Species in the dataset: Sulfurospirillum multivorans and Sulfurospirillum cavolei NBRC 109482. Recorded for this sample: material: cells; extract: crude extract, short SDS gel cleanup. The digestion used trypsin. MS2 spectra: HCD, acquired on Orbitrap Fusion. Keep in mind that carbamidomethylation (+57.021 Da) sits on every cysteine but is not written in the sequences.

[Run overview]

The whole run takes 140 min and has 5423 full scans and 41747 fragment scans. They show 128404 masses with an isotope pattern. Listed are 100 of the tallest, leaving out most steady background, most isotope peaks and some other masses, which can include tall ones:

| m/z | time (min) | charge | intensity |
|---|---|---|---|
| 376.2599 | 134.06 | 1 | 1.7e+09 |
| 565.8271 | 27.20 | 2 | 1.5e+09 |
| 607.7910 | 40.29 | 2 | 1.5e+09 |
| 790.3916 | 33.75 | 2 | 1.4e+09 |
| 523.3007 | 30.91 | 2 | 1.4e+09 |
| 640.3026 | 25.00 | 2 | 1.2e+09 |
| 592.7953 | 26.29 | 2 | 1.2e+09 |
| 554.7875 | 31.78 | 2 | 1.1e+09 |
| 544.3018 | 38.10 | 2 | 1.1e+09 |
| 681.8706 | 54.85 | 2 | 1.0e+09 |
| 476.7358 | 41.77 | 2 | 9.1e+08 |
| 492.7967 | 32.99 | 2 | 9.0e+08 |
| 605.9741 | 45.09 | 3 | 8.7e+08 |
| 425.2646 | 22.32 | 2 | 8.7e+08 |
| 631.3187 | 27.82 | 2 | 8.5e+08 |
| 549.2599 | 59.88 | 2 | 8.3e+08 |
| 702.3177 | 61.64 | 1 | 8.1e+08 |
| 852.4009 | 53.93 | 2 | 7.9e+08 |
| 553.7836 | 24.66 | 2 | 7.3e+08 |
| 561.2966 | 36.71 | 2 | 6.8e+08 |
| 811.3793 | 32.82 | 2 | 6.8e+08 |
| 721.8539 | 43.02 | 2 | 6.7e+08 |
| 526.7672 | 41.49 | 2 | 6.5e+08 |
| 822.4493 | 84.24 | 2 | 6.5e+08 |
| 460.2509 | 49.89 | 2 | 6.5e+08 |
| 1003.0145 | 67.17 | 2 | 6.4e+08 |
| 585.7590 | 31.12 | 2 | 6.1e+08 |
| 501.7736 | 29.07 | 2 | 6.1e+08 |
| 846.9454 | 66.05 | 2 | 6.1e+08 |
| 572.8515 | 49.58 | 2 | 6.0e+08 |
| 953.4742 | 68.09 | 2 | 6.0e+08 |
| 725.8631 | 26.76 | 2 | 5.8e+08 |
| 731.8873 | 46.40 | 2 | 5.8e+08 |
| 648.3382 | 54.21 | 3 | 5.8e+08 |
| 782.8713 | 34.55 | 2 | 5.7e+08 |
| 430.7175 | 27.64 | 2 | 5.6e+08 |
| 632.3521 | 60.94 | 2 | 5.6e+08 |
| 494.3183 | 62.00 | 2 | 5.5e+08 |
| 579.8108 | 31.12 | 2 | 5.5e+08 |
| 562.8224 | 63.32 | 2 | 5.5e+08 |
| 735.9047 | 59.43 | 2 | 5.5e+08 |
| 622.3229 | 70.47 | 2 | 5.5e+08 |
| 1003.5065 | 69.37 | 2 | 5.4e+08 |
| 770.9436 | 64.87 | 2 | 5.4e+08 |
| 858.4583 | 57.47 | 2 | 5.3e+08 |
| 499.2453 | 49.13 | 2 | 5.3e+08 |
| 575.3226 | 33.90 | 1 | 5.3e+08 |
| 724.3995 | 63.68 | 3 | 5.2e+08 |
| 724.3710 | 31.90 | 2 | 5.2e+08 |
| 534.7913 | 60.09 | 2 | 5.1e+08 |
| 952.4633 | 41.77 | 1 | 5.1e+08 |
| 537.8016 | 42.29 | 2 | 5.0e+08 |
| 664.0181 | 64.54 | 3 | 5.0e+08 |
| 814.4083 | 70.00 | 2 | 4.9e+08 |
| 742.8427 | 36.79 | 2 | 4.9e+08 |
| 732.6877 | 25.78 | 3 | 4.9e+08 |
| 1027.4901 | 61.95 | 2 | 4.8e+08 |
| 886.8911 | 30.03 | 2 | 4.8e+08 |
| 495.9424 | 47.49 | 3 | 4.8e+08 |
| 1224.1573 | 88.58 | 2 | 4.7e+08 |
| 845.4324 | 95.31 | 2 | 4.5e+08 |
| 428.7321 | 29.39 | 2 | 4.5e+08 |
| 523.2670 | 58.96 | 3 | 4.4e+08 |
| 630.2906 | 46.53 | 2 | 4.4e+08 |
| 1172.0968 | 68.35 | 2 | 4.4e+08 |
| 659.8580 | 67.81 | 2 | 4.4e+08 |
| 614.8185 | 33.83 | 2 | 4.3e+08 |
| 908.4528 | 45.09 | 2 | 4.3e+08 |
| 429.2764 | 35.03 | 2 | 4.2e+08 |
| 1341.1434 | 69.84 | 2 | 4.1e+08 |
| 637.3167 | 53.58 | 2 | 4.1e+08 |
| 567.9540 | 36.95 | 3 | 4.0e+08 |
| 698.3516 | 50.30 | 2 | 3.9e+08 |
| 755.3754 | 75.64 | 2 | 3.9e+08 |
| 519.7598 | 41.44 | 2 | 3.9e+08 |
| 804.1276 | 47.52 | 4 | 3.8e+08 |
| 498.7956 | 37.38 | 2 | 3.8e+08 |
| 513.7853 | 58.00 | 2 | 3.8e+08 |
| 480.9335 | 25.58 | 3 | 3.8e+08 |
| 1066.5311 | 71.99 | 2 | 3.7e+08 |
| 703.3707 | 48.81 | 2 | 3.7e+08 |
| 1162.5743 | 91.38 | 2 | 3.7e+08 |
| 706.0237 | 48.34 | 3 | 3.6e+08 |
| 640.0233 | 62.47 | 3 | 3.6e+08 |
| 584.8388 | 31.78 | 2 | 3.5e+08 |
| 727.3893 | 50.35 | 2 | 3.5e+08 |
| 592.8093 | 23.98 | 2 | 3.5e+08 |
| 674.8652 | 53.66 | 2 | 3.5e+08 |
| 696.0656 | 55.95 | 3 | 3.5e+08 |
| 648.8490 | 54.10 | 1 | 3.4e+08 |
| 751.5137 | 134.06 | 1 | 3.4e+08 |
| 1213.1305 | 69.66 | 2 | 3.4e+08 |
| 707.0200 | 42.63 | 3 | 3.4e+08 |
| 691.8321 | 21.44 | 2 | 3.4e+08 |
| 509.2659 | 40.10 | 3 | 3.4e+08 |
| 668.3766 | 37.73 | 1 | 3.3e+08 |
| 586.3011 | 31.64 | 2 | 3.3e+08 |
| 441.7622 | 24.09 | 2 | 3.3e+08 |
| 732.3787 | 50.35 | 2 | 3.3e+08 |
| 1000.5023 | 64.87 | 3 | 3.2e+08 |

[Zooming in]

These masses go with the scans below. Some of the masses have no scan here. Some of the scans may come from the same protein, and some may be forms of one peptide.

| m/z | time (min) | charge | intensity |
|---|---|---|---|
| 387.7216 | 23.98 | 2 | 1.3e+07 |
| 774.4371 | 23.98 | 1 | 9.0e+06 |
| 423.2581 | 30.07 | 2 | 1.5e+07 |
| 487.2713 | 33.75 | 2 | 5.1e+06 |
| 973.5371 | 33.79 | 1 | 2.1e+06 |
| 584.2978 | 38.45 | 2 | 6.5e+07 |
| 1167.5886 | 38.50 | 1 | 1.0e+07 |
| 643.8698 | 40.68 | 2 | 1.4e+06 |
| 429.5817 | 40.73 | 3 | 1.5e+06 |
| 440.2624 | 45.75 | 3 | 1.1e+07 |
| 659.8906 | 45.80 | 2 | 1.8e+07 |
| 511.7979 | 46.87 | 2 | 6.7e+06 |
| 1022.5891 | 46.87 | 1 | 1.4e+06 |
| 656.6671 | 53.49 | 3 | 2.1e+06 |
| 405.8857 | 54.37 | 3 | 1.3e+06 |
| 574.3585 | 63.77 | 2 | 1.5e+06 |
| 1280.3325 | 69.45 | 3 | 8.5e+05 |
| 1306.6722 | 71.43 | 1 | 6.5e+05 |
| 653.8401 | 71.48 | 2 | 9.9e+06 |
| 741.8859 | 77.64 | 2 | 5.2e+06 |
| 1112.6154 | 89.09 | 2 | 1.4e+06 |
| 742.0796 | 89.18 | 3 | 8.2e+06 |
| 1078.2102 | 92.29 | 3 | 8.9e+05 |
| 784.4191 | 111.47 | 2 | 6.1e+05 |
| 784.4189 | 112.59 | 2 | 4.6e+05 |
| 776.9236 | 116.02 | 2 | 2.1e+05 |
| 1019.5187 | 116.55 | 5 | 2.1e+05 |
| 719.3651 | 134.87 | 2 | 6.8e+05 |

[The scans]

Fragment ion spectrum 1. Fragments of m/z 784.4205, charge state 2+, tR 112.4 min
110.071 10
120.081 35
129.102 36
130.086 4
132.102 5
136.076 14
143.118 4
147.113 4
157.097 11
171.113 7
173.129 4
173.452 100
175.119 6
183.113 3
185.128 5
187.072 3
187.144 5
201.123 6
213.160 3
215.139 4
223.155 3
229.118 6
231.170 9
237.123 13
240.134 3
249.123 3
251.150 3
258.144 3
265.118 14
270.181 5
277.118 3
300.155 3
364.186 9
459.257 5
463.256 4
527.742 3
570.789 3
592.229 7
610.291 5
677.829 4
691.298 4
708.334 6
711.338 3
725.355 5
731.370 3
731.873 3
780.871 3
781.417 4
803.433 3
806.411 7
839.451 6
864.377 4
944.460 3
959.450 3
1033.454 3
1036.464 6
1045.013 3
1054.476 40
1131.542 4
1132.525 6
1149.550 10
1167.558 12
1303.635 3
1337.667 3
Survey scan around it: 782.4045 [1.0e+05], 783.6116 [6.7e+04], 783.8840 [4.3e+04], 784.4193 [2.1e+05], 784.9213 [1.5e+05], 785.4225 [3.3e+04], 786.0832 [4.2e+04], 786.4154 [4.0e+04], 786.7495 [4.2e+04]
Peak identities:
ion	m/z
b9	1054.476
Y immonium	136.076
b2	265.118
a2	237.123
b10	1167.558
b10-18	1149.550
b3	364.186
y2	231.170
b7-18	806.411
b9-18	1036.464
b5	610.291
y3-18	270.181
y1	132.102
b4	463.256
b12	1337.667
b6	711.338
y2-18	213.160
Sequence: TYVVM[Oxidation]TIDDILGVL - secure
From: Co-chaperonin GroES (groS, A0AA86AKR5)

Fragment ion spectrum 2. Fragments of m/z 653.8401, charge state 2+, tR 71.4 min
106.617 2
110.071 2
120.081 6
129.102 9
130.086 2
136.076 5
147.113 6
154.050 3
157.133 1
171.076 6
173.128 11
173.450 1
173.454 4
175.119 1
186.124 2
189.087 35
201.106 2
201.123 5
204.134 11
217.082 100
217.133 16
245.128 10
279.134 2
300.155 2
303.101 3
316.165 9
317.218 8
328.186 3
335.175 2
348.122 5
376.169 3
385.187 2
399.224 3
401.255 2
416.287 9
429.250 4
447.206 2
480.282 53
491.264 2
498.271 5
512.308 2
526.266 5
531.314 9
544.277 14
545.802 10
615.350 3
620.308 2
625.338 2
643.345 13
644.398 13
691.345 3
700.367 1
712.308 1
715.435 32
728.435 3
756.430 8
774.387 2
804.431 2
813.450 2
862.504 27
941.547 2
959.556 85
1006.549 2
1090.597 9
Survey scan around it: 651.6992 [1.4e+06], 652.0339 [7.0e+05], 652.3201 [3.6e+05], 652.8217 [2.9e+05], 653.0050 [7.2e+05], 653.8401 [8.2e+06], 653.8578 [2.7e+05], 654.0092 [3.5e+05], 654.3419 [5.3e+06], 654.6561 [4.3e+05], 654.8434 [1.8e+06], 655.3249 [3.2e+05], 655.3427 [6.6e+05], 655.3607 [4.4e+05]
Peak identities:
ion	m/z
b2	217.082
y9	959.556
y9^2	480.282
a2	189.087
y7	715.435
y8	862.504
int PF-28	217.133
int PFALD	544.277
int PFALDV	643.345
y6	644.398
y2	204.134
y10^2	545.802
int PF	245.128
y4	416.287
y5	531.314
int PFA	316.165
y10	1090.597
y1-18	129.102
y3	317.218
F immonium	120.081
y1	147.113
b3	348.122
int PFAL	429.250
int ALDV	399.224
int MPF	376.169
int LDV	328.186
y1-17	130.086
int ALD	300.155
y9-18	941.547
int MPFA	447.206
y2-18	186.124
Sequence: SEMPFALDVLGK - secure
From: Periplasmic protein (SMUL_2722, A0AA86AQQ9)

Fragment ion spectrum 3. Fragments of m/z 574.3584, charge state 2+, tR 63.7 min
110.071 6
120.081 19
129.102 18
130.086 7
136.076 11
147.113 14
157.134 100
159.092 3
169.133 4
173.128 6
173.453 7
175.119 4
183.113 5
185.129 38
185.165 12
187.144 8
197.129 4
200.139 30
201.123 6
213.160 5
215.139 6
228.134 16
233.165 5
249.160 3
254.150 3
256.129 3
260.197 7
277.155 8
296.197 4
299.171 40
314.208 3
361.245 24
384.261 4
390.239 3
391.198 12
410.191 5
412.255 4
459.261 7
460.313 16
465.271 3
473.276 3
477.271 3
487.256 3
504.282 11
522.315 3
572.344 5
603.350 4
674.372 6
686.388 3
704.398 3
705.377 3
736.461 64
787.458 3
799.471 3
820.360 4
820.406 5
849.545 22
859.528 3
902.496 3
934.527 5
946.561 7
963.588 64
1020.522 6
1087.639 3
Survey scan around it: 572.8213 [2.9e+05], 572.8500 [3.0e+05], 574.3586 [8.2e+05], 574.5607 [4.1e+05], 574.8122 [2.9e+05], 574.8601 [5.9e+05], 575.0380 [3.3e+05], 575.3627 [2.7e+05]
Peak identities:
ion	m/z
a2	157.134
y6	736.461
y8	963.588
b3	299.171
b2	185.129
int IN-28	200.139
y3	361.245
y7	849.545
y1-18	129.102
int IN	228.134
y4	460.313
y1	147.113
int LV-28	185.165
int NIY	391.198
Y immonium	136.076
int INIY	504.282
int TL-28	187.144
int IY	277.155
y8-17	946.561
y1-17	130.086
y2	260.197
int VT-28	173.128
int TL	215.139
int VT	201.123
int VT-18	183.113
int LV	213.160
a4	384.261
int TL-18	197.129
b4	412.255
int LVT-18	296.197
int YLVT	477.271
int LVT	314.208
int IY-28	249.160
int IYL	390.239
Sequence: AINIYLVTLK - secure
From: Periplasmic protein (SMUL_2722, A0AA86AQQ9)

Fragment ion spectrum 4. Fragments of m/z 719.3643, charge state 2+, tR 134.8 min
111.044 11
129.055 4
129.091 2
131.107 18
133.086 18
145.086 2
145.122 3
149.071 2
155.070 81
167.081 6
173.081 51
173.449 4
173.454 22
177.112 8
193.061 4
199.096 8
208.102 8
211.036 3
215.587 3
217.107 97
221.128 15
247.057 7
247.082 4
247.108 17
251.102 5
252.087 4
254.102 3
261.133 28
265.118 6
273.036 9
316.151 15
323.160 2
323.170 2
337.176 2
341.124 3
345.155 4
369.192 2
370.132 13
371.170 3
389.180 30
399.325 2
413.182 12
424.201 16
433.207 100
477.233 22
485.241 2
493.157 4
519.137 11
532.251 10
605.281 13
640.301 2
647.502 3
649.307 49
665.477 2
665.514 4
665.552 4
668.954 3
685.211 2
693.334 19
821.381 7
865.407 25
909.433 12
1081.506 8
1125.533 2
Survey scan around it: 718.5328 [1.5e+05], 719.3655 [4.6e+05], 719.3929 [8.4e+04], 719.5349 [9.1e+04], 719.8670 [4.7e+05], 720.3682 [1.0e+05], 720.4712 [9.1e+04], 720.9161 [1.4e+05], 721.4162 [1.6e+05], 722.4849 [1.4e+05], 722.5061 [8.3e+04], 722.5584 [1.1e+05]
Peak identities: no ion series assigned
Sequence: no confident match

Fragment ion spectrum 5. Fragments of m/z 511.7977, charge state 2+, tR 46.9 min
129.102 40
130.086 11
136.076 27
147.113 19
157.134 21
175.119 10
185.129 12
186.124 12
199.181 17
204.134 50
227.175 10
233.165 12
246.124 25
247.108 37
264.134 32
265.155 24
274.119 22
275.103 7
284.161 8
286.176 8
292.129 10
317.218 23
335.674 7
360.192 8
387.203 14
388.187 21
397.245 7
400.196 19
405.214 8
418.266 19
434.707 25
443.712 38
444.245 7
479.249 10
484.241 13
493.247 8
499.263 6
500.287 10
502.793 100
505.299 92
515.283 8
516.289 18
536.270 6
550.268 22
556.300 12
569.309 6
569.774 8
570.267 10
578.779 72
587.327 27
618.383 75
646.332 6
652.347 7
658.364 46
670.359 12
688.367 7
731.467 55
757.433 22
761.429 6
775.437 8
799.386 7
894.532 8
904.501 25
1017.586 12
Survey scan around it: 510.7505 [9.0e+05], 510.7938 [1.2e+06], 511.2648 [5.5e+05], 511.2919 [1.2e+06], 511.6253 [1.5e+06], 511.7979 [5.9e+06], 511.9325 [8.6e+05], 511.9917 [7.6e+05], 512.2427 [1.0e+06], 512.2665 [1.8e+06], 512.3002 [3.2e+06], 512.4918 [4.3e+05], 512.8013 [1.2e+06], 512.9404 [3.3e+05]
Peak identities:
ion	m/z
prec-18^2	502.793
y5	505.299
y6	618.383
y7	731.467
y2	204.134
y1-18	129.102
a2	264.134
Y immonium	136.076
y3	317.218
b2-18	274.119
b3-17	388.187
y4	418.266
y1	147.113
int LL-28	199.181
b3-18	387.203
y2-18	186.124
y1-17	130.086
b2	292.129
int LL	227.175
b4-18	500.287
b3	405.214
y8	894.532
b6-18	688.367
b2-17	275.103
Sequence: QYLLSTLGK - secure
From: Periplasmic protein (SMUL_2722, A0AA86AQQ9)

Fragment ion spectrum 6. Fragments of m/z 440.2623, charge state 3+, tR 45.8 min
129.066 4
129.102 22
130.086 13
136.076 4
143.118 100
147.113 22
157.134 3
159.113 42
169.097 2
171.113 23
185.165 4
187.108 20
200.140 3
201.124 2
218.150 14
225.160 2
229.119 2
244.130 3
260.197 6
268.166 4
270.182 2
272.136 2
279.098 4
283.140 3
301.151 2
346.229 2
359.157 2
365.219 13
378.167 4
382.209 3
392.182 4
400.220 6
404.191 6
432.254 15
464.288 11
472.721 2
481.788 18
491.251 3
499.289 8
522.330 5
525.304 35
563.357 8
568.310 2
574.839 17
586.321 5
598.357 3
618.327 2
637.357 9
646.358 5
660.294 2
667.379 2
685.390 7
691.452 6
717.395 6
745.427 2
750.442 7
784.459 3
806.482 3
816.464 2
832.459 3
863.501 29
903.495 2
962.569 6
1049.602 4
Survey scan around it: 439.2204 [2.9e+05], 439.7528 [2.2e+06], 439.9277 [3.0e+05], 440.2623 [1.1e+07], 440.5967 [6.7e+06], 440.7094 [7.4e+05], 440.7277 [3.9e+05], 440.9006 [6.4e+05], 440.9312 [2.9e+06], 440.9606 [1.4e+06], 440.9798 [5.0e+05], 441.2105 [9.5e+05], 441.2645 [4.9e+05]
Peak identities:
ion	m/z
a2	143.118
int VS-28	159.113
y10^2	525.304
y8	863.501
b2	171.113
y1	147.113
y1-18	129.102
int VS	187.108
y9^2	481.788
y11^2	574.839
y8^2	432.254
y2	218.150
y1-17	130.086
y3	365.219
y4	464.288
y5	563.357
int VGDK	400.220
y9	962.569
y6	691.452
y10	1049.602
y2-18	200.140
y7	806.482
int DK	244.130
int GDK	301.151
y2-17	201.124
int VS-18	169.097
int SVGD	359.157
y6^2	346.229
b3	270.182
Sequence: GLVSVGDKVVFAK - secure
From: Co-chaperonin GroES (groS, A0AA86AKR5)

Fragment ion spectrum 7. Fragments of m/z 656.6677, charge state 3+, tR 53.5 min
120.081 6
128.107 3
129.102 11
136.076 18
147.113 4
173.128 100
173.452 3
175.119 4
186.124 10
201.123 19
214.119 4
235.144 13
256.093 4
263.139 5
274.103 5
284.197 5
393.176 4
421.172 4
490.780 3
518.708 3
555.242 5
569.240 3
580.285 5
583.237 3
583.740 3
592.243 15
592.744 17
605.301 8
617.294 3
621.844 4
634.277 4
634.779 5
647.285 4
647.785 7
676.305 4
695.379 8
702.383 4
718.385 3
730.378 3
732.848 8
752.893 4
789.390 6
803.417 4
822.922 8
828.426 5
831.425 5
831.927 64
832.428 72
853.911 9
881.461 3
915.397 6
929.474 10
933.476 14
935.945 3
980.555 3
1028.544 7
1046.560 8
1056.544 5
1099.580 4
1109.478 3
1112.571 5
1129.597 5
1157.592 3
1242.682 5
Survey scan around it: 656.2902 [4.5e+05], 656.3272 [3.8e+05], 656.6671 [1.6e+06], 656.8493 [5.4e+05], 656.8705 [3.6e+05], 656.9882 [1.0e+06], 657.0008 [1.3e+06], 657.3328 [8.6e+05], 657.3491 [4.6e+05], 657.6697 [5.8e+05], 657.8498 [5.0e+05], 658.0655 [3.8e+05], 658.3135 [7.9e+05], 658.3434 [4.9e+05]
Peak identities: no ion series assigned
Sequence: none found

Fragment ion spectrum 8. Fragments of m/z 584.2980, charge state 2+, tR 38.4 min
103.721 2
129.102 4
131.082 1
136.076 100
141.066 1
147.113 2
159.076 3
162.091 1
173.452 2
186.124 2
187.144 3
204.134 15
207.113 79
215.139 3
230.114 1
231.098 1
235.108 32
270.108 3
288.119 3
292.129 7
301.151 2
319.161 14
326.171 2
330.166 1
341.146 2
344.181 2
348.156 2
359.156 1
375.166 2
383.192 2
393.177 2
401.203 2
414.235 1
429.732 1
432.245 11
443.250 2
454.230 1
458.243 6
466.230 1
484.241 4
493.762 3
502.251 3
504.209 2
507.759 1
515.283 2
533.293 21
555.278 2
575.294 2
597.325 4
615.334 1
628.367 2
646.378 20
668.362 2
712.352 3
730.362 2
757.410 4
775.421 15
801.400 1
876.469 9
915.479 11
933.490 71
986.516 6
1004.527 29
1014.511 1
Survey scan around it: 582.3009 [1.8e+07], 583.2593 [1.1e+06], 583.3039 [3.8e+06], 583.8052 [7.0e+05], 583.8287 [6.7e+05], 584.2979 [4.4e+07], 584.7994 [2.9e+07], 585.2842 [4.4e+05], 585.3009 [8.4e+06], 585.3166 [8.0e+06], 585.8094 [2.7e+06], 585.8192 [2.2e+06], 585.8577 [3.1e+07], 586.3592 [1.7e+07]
Peak identities:
ion	m/z
Y immonium	136.076
a2	207.113
y9	933.490
b2	235.108
y10	1004.527
y5	533.293
y6	646.378
y2	204.134
y7	775.421
y3	319.161
y4	432.245
y9-18	915.479
y8	876.469
b3	292.129
y9-18^2	458.243
y10-18	986.516
y7-18	757.410
y1-18	129.102
int GTE	288.119
int GTE-18	270.108
int LT-28	187.144
int LT	215.139
y10-18^2	493.762
int GT	159.076
b4-18	375.166
y1	147.113
int GTEL	401.203
y5-18	515.283
b5-18	504.209
y6-18	628.367
int TEL	344.181
y2-18	186.124
int TEL-18	326.171
b4	393.177
y3-18	301.151
int LTLD	443.250
prec-18^2	575.294
int GT-28	131.082
int GT-18	141.066
y4-18	414.235
int AGT	230.114
int TLD	330.166
int TE	231.098
int AGTE	359.156
y8-18^2	429.732
Sequence: YAGTELTLDGK - secure
From: Co-chaperonin GroES (groS, A0AA86AKR5)

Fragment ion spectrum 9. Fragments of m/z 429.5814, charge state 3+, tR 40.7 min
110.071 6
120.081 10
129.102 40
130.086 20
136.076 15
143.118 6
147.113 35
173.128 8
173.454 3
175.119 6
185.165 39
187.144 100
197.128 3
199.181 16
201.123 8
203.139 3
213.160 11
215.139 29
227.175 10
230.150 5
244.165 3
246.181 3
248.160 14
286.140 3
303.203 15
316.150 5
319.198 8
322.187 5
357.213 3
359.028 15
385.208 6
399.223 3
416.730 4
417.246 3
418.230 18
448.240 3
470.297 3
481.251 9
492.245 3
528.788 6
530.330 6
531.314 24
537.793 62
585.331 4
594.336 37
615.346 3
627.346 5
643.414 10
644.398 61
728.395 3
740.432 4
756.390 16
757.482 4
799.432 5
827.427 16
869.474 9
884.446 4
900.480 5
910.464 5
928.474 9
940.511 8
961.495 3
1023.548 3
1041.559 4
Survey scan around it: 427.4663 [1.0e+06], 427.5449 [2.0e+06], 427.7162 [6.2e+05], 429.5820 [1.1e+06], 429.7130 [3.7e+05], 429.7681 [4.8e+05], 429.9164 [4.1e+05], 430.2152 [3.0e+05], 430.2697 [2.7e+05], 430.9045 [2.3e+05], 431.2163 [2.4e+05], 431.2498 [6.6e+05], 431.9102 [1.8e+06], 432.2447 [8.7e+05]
Peak identities:
ion	m/z
y9^2	537.793
y1-18	129.102
a2	185.165
y10^2	594.336
y1	147.113
y1-17	130.086
y2	248.160
b2	213.160
y8^2	481.251
y3	319.198
y9-18^2	528.788
y2-18	230.150
y7^2	416.730
y10-18^2	585.331
y4	448.240
y8	961.495
Sequence: VLLERVEEATK - secure
From: Co-chaperonin GroES (groS, A0AA86AKR5)

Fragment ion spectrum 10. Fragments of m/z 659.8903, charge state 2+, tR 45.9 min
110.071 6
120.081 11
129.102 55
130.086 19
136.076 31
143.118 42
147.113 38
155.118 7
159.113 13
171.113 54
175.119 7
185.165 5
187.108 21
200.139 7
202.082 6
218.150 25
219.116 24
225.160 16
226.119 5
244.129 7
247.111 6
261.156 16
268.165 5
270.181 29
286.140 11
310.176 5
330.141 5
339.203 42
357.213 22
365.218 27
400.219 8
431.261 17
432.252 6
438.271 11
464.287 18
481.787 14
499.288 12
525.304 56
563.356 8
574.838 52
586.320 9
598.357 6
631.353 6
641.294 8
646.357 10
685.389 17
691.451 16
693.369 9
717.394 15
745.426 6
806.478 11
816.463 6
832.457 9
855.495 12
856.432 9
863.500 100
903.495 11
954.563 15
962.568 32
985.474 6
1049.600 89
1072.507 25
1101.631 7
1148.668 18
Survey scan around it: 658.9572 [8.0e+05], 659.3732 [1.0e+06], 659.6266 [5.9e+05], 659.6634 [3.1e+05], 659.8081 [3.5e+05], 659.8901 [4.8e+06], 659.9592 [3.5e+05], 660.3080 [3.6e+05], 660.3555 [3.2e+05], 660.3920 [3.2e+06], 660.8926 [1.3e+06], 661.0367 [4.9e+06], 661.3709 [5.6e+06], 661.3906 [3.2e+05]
The same neutral mass as scan 6, at another charge and at about the same time. The peaks in common include that scan's y7, y8, y8^2, y9, y9^2, y10, y10^2 and y11^2.
Peak identities:
ion	m/z
y8	863.500
y10	1049.600
y10^2	525.304
y1-18	129.102
b2	171.113
y11^2	574.838
b4-18	339.203
a2	143.118
y1	147.113
y9	962.568
b3	270.181
y3	365.218
y2	218.150
b4	357.213
int VS	187.108
y1-17	130.086
y4	464.287
y11	1148.668
y6	691.451
b10	954.563
y9^2	481.787
int VS-28	159.113
b9	855.495
F immonium	120.081
y7	806.478
b5-18	438.271
y5	563.356
int VGDK	400.219
y2-18	200.139
int DK	244.129
b11	1101.631
y8^2	432.252
Sequence: GLVSVGDKVVFAK - secure
From: Co-chaperonin GroES (groS, A0AA86AKR5)

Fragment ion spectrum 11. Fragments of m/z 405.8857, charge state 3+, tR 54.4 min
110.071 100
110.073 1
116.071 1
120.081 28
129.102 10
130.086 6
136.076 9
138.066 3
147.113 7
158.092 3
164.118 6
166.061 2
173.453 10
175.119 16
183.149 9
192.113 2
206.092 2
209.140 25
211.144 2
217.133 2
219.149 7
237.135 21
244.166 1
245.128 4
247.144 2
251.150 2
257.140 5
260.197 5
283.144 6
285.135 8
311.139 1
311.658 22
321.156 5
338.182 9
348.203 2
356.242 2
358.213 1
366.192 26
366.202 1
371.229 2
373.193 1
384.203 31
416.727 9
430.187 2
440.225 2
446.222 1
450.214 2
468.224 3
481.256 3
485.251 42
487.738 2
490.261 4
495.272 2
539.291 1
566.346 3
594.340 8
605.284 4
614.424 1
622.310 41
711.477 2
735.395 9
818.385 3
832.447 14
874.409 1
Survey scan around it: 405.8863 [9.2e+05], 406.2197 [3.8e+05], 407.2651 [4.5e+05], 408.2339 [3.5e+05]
Peak identities:
ion	m/z
H immonium	110.071
y3	485.251
y4	622.310
b3	384.203
F immonium	120.081
b3-18	366.192
a2	209.140
y4^2	311.658
b2	237.135
y1	175.119
y6	832.447
y5	735.395
y2	338.182
y6^2	416.727
int PI-28	183.149
Y immonium	136.076
b5	594.340
int HF	285.135
int VF-28	219.149
int FY-28	283.144
int HF-28	257.140
y2-17	321.156
int FP	245.128
y7^2	490.261
y4-17	605.284
a5	566.346
y3-17	468.224
b4	481.256
y1-17	158.092
int FP-28	217.133
int PI	211.144
int VF	247.144
int IH	251.150
int FPIH	495.272
int PIH	348.203
int FY	311.139
int FPI	358.213
b6^2	366.202
Sequence: HVFPIHFYR - secure
From: Periplasmic protein (SMUL_2722, A0AA86AQQ9)

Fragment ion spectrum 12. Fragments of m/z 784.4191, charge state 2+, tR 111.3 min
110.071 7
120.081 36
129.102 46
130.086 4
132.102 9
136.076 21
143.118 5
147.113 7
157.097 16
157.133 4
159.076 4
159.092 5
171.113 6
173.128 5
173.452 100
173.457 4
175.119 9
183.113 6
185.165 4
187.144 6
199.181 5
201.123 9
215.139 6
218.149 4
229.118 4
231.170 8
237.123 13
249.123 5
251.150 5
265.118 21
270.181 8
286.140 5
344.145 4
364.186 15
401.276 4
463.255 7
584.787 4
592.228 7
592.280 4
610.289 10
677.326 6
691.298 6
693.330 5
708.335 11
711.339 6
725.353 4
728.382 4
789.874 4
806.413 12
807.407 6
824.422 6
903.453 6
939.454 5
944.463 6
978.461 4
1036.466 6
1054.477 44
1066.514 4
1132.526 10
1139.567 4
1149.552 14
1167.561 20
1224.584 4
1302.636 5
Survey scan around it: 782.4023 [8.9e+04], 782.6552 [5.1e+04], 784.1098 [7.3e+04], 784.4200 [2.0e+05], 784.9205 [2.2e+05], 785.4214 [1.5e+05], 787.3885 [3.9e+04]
Same precursor as scan 1. The peaks in common include scan 1's b3, b4, b5, b6, b9, b10, y1 and y2.
Peak identities:
ion	m/z
b9	1054.477
Y immonium	136.076
b2	265.118
b10	1167.561
b3	364.186
b10-18	1149.552
a2	237.123
b7-18	806.413
b5	610.289
y1	132.102
y2	231.170
y3-18	270.181
b4	463.255
b6	711.339
b7	824.422
b9-18	1036.466
b6-18	693.330
b8	939.454
a10	1139.567
int IDD	344.145
b5-18	592.280
y4	401.276
Sequence: TYVVM[Oxidation]TIDDILGVL - secure
From: Co-chaperonin GroES (groS, A0AA86AKR5)

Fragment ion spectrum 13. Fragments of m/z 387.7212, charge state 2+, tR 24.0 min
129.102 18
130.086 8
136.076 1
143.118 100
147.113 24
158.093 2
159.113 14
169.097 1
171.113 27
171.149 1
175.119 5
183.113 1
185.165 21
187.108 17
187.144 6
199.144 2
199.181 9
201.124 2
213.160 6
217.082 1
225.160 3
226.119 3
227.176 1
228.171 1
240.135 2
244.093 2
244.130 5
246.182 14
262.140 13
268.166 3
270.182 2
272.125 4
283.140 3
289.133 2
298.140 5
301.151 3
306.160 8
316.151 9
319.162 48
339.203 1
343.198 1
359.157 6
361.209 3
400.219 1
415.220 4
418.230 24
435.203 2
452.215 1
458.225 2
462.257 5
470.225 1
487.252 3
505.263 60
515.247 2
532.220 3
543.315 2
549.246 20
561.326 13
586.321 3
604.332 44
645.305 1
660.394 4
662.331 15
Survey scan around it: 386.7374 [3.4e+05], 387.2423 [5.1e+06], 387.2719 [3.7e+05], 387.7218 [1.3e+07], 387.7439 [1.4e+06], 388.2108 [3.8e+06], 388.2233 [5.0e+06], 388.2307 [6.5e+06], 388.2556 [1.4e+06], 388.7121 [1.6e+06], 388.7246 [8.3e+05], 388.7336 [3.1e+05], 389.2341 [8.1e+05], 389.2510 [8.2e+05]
Against scan 6, the neutral mass is about 544.34 Da lighter. Shared peaks include that scan's b2, b3 and y1. Moved by the same mass: that scan's y7 to 262.140 (y2 here), y8 to 319.162 (y3 here), y9 to 418.230 (y4 here), y10 to 505.263 (y5 here).
Peak identities:
ion	m/z
a2	143.118
y5	505.263
y3	319.162
y6	604.332
b2	171.113
y4	418.230
y1	147.113
y1-18	129.102
int VS	187.108
int VS-28	159.113
y2	262.140
y1-17	130.086
int SVGD	359.157
y2-18	244.130
int VGD	272.125
y6-18	586.321
y3-18	301.151
y5-18	487.252
b3	270.182
int VSVG	343.198
b4-18	339.203
int VS-18	169.097
y4-18	400.219
Sequence: GLVSVGDK - secure
From: Co-chaperonin GroES (groS, A0AA86AKR5)
Likely interfering peptide: IVVTDVK (2+), giving b2 213.160, y2 246.182, y3 361.209, y4 462.257, y5 561.326, y6 660.394

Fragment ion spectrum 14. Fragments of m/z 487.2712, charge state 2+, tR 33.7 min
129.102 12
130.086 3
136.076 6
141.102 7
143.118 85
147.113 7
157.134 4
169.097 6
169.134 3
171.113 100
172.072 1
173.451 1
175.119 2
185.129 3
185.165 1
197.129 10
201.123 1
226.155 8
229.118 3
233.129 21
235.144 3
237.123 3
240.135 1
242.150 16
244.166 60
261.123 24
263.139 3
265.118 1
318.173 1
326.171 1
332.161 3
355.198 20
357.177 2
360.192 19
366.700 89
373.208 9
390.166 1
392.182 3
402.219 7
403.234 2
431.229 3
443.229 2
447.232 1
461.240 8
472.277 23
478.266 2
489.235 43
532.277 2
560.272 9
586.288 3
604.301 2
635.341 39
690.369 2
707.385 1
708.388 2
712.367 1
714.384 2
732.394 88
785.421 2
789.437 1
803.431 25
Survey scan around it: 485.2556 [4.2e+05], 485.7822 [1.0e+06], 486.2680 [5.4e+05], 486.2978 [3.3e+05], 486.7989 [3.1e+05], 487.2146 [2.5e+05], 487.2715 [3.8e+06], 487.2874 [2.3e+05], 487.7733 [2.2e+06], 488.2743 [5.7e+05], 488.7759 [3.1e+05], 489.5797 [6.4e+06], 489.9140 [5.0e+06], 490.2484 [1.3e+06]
Peak identities:
ion	m/z
b2	171.113
y6^2	366.700
y6	732.394
a2	143.118
y2	244.166
int PYVE	489.235
y5	635.341
y7	803.431
int PY	261.123
y4	472.277
int PY-28	233.129
y3-18	355.198
int PYV	360.192
b3	242.150
y1-18	129.102
y3	373.208
y2-18	226.155
int AP-28	141.102
y1	147.113
y7^2	402.219
int AP	169.097
Y immonium	136.076
int LA-28	157.134
int APY	332.161
int YVE	392.182
int LA	185.129
int YV	263.139
int APYV	431.229
y1-17	130.086
int VE	229.118
int YV-28	235.144
int PYVEP	586.288
prec-18^2	478.266
y6-18	714.384
y7-18	785.421
b7-18	712.367
int VE-28	201.123
y5^2	318.173
int VEP	326.171
Sequence: GLAPYVEPK - secure
From: Periplasmic protein (SMUL_2722, A0AA86AQQ9)

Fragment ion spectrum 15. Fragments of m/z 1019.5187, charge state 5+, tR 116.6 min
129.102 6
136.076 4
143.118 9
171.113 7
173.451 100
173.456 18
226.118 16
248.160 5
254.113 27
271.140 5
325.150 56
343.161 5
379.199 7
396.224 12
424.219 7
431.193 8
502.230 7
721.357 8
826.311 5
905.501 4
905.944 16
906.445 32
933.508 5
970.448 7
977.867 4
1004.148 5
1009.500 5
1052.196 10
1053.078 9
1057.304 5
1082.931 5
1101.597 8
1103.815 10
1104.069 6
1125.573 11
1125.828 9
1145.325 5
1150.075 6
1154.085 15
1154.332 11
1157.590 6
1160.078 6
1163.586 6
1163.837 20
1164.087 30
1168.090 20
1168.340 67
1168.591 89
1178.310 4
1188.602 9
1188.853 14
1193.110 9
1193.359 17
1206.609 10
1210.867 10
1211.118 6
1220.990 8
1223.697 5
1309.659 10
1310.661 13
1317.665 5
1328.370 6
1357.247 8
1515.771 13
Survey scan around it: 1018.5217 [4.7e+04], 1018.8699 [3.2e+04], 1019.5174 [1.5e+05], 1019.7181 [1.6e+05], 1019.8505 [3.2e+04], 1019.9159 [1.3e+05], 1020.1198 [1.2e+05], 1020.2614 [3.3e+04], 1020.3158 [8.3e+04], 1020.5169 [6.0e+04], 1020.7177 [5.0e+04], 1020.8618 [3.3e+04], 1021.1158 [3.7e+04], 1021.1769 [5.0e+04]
Peak identities: no ion series assigned
Sequence: no peptide assigned

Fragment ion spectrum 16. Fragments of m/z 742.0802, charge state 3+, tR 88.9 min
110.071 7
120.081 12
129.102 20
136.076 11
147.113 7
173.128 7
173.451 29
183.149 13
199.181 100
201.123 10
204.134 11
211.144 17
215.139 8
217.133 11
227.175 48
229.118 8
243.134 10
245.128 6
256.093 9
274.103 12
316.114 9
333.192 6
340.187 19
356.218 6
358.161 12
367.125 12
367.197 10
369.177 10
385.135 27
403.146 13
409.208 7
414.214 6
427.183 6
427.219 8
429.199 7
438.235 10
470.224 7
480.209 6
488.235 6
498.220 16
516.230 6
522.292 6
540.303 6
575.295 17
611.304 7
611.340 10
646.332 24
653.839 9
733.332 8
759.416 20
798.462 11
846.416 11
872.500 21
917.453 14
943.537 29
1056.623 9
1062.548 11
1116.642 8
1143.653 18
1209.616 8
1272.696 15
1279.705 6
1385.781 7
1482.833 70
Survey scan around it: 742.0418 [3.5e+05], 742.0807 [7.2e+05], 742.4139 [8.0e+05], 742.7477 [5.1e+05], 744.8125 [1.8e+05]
Peak identities:
ion	m/z
a2	199.181
y14	1482.833
b2	227.175
y9	943.537
y6	646.332
y8	872.500
y1-18	129.102
y7	759.416
int PLE	340.187
y11	1143.653
y5	575.295
int IP	211.144
y12	1272.696
int IP-28	183.149
int EDAS	403.146
int DAS	274.103
int LED	358.161
y2	204.134
y15^2	798.462
Y immonium	136.076
int LE	243.134
y4	438.235
y3	367.197
int SI	201.123
int PLESLA	611.340
int DAS-18	256.093
y10	1056.623
int EDA	316.114
int PLES	427.219
int LE-28	215.139
int LEDA	429.199
int SI-28	173.128
H immonium	110.071
y13	1385.781
b6-18	611.304
y1	147.113
b3	356.218
int PLESL	540.303
Sequence: LLEDASIPLESLALLAHAYGK - secure
From: Periplasmic protein (SMUL_2722, A0AA86AQQ9)
Likely interfering peptide: YHIFGDLAPFGDTTLLEWK (3+), giving y2 333.192, b3 414.214, b6 733.332, b7 846.416, b8 917.453, y9 1062.548, y10 1209.616

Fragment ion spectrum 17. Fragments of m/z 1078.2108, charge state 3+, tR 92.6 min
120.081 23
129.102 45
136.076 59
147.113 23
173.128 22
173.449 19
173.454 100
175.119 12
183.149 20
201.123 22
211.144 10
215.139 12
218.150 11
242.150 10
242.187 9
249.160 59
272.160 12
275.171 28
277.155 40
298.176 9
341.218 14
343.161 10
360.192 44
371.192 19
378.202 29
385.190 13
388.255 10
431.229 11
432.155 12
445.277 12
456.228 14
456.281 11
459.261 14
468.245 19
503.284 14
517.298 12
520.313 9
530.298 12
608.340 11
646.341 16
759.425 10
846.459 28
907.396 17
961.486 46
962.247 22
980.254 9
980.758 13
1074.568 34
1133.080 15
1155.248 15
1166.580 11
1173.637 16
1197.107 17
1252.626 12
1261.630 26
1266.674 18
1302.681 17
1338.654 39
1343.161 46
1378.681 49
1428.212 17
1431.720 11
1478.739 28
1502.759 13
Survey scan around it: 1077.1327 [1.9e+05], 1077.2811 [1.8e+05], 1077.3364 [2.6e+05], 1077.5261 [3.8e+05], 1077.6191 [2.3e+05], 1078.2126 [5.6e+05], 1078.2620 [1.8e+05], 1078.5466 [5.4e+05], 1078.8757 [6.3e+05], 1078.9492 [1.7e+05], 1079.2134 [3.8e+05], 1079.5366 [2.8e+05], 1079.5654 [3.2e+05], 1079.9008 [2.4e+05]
Peak identities:
ion	m/z
Y immonium	136.076
a2	249.160
y24^2	1378.681
y9	961.486
y23^2	1343.161
y1-18	129.102
b3-18	360.192
b2	277.155
b11	1338.654
y10	1074.568
b3	378.202
y3	275.171
y8	846.459
y26^2	1478.739
y22^2	1261.630
y1	147.113
y2-17	201.123
int EQL	371.192
y12	1302.681
y21^2	1197.107
y25^2	1428.212
y11	1173.637
y6	646.341
y20^2	1133.080
b4-18	459.261
y14	1502.759
y22-18^2	1252.626
int TVA	272.160
b5-18	530.298
y5	517.298
int LT	215.139
y2	218.150
y13	1431.720
int QL	242.150
y4	388.255
y7	759.425
Sequence: YLTVAYEQLQEYTKAEEVLDSLEELGAK - secure
From: Periplasmic protein (SMUL_2722, A0AA86AQQ9)

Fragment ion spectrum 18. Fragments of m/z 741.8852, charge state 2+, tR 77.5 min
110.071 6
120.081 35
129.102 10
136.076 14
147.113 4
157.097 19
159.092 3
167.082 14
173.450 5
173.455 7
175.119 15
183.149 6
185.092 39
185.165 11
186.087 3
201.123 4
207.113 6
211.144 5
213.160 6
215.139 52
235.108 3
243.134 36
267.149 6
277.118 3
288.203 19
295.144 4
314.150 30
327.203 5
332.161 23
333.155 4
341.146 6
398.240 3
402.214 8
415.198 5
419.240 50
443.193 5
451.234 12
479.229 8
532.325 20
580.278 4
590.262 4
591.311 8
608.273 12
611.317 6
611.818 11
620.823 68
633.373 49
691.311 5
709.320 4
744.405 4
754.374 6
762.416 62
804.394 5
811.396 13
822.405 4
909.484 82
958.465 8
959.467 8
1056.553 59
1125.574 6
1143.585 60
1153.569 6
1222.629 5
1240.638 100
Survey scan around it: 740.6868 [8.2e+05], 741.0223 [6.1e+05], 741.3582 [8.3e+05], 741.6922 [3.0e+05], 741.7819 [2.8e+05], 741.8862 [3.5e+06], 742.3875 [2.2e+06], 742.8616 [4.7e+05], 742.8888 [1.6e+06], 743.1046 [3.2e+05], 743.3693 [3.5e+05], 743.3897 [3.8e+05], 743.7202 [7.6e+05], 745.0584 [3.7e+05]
Peak identities:
ion	m/z
y10	1240.638
y7	909.484
y10^2	620.823
y6	762.416
y9	1143.585
y8	1056.553
a2	215.139
y3	419.240
y5	633.373
int PS	185.092
b2	243.134
F immonium	120.081
int PSF-18	314.150
int PSF	332.161
y4	532.325
int PS-28	157.097
y1	175.119
int PS-18	167.082
int PSFFE	608.273
y10-18^2	611.818
y3-17	402.214
int PSFF	479.229
int LP-28	183.149
y9-18	1125.574
int SF-28	207.113
int FF-28	267.149
y10-18	1222.629
int LP	211.144
y6-18	744.405
int PSFFET	709.320
int FF	295.144
int FE	277.118
int SF	235.108
Sequence: IEPSFFETLPFR - secure
From: Periplasmic protein (SMUL_2722, A0AA86AQQ9)

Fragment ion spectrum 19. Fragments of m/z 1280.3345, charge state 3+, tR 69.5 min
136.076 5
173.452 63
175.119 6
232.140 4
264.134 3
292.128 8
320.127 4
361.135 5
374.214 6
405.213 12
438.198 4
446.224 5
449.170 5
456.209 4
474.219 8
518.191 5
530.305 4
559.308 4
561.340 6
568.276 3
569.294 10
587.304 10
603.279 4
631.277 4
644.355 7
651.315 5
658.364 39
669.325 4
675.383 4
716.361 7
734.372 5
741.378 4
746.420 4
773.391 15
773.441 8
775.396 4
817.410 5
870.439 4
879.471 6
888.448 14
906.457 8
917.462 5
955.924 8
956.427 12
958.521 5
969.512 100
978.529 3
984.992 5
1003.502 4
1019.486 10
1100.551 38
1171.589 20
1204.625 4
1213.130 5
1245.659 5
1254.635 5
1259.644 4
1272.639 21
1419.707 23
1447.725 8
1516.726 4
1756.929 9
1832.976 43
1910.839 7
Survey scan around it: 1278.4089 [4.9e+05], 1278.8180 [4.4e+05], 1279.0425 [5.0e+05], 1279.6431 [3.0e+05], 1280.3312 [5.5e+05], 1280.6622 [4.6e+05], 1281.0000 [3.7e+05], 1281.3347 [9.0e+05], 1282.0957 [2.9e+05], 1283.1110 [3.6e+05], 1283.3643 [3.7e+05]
Peak identities: no ion series assigned
Sequence: no confident match

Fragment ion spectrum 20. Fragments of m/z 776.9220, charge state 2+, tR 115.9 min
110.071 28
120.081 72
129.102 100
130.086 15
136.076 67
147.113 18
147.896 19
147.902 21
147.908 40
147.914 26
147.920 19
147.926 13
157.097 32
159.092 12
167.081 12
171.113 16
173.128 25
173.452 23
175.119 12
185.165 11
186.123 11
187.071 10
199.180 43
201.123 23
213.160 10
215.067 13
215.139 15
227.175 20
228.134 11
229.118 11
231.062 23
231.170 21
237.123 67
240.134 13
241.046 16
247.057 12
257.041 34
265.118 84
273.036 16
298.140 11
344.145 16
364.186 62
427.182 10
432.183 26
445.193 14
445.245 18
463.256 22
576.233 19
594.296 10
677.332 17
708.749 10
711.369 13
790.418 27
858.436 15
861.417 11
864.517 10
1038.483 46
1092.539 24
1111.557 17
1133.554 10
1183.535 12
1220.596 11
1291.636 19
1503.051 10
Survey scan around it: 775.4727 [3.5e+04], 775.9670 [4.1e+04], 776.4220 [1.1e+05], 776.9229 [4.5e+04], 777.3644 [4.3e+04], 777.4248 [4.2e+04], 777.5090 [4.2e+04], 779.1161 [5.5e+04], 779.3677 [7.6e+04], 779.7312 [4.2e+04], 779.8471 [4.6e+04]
Peak identities:
ion	m/z
b2	265.118
a2	237.123
Y immonium	136.076
b3	364.186
b9	1038.483
b7-18	790.418
b4	463.256
y2	231.170
b4-18	445.245
b6-18	677.332
int IDD	344.145
int TIDD	445.193
b5	594.296
y2-18	213.160
b10-18	1133.554
Sequence: TYVVMTIDDILGVL selected as M+1 - probable
From: Co-chaperonin GroES (groS, A0AA86AKR5)

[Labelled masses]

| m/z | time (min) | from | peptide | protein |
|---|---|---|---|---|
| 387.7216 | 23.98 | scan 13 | GLVSVGDK | groS |
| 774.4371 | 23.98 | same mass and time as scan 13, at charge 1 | GLVSVGDK | groS |
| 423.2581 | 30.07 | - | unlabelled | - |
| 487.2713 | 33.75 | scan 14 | GLAPYVEPK | Periplasmic protein (A0AA86AQQ9) |
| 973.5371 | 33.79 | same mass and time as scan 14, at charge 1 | GLAPYVEPK | Periplasmic protein (A0AA86AQQ9) |
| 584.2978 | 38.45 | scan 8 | YAGTELTLDGK | groS |
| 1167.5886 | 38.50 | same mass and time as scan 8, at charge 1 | YAGTELTLDGK | groS |
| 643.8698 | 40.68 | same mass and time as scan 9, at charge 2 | VLLERVEEATK | groS |
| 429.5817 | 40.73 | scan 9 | VLLERVEEATK | groS |
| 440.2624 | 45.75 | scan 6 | GLVSVGDKVVFAK | groS |
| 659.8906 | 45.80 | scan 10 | GLVSVGDKVVFAK | groS |
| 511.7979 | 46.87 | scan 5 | QYLLSTLGK | Periplasmic protein (A0AA86AQQ9) |
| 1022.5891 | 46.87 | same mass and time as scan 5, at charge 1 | QYLLSTLGK | Periplasmic protein (A0AA86AQQ9) |
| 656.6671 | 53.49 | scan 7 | unlabelled | - |
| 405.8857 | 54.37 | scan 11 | HVFPIHFYR | Periplasmic protein (A0AA86AQQ9) |
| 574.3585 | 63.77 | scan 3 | AINIYLVTLK | Periplasmic protein (A0AA86AQQ9) |
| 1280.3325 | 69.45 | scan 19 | unlabelled | - |
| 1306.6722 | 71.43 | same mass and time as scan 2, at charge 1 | SEMPFALDVLGK | Periplasmic protein (A0AA86AQQ9) |
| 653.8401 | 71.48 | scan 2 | SEMPFALDVLGK | Periplasmic protein (A0AA86AQQ9) |
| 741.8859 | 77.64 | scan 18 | IEPSFFETLPFR | Periplasmic protein (A0AA86AQQ9) |
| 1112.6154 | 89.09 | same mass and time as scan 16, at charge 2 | LLEDASIPLESLALLAHAYGK | Periplasmic protein (A0AA86AQQ9) |
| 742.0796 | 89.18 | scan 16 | LLEDASIPLESLALLAHAYGK | Periplasmic protein (A0AA86AQQ9) |
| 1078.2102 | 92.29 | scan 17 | YLTVAYEQLQEYTKAEEVLDSLEELGAK | Periplasmic protein (A0AA86AQQ9) |
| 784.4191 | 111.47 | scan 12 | TYVVM[Oxidation]TIDDILGVL | groS |
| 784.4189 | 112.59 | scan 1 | TYVVM[Oxidation]TIDDILGVL | groS |
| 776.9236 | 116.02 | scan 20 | TYVVMTIDDILGVL selected as M+1 | groS |
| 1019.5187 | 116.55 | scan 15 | unlabelled | - |
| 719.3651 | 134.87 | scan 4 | unlabelled | - |

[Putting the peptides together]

- Scans 1, 6, 8, 9, 10, 12, 13 and 20: 5 peptides of Co-chaperonin GroES (groS, A0AA86AKR5). These scans cover residues 10-20 and 51-88 of its 88 residues.
- Scans 2, 3, 5, 11, 14, 16, 17 and 18: 8 peptides of Periplasmic protein (SMUL_2722, A0AA86AQQ9). These scans cover residues 63-83, 90-99, 108-116, 147-174, 227-238, 270-290 and 312-320 of its 348 residues.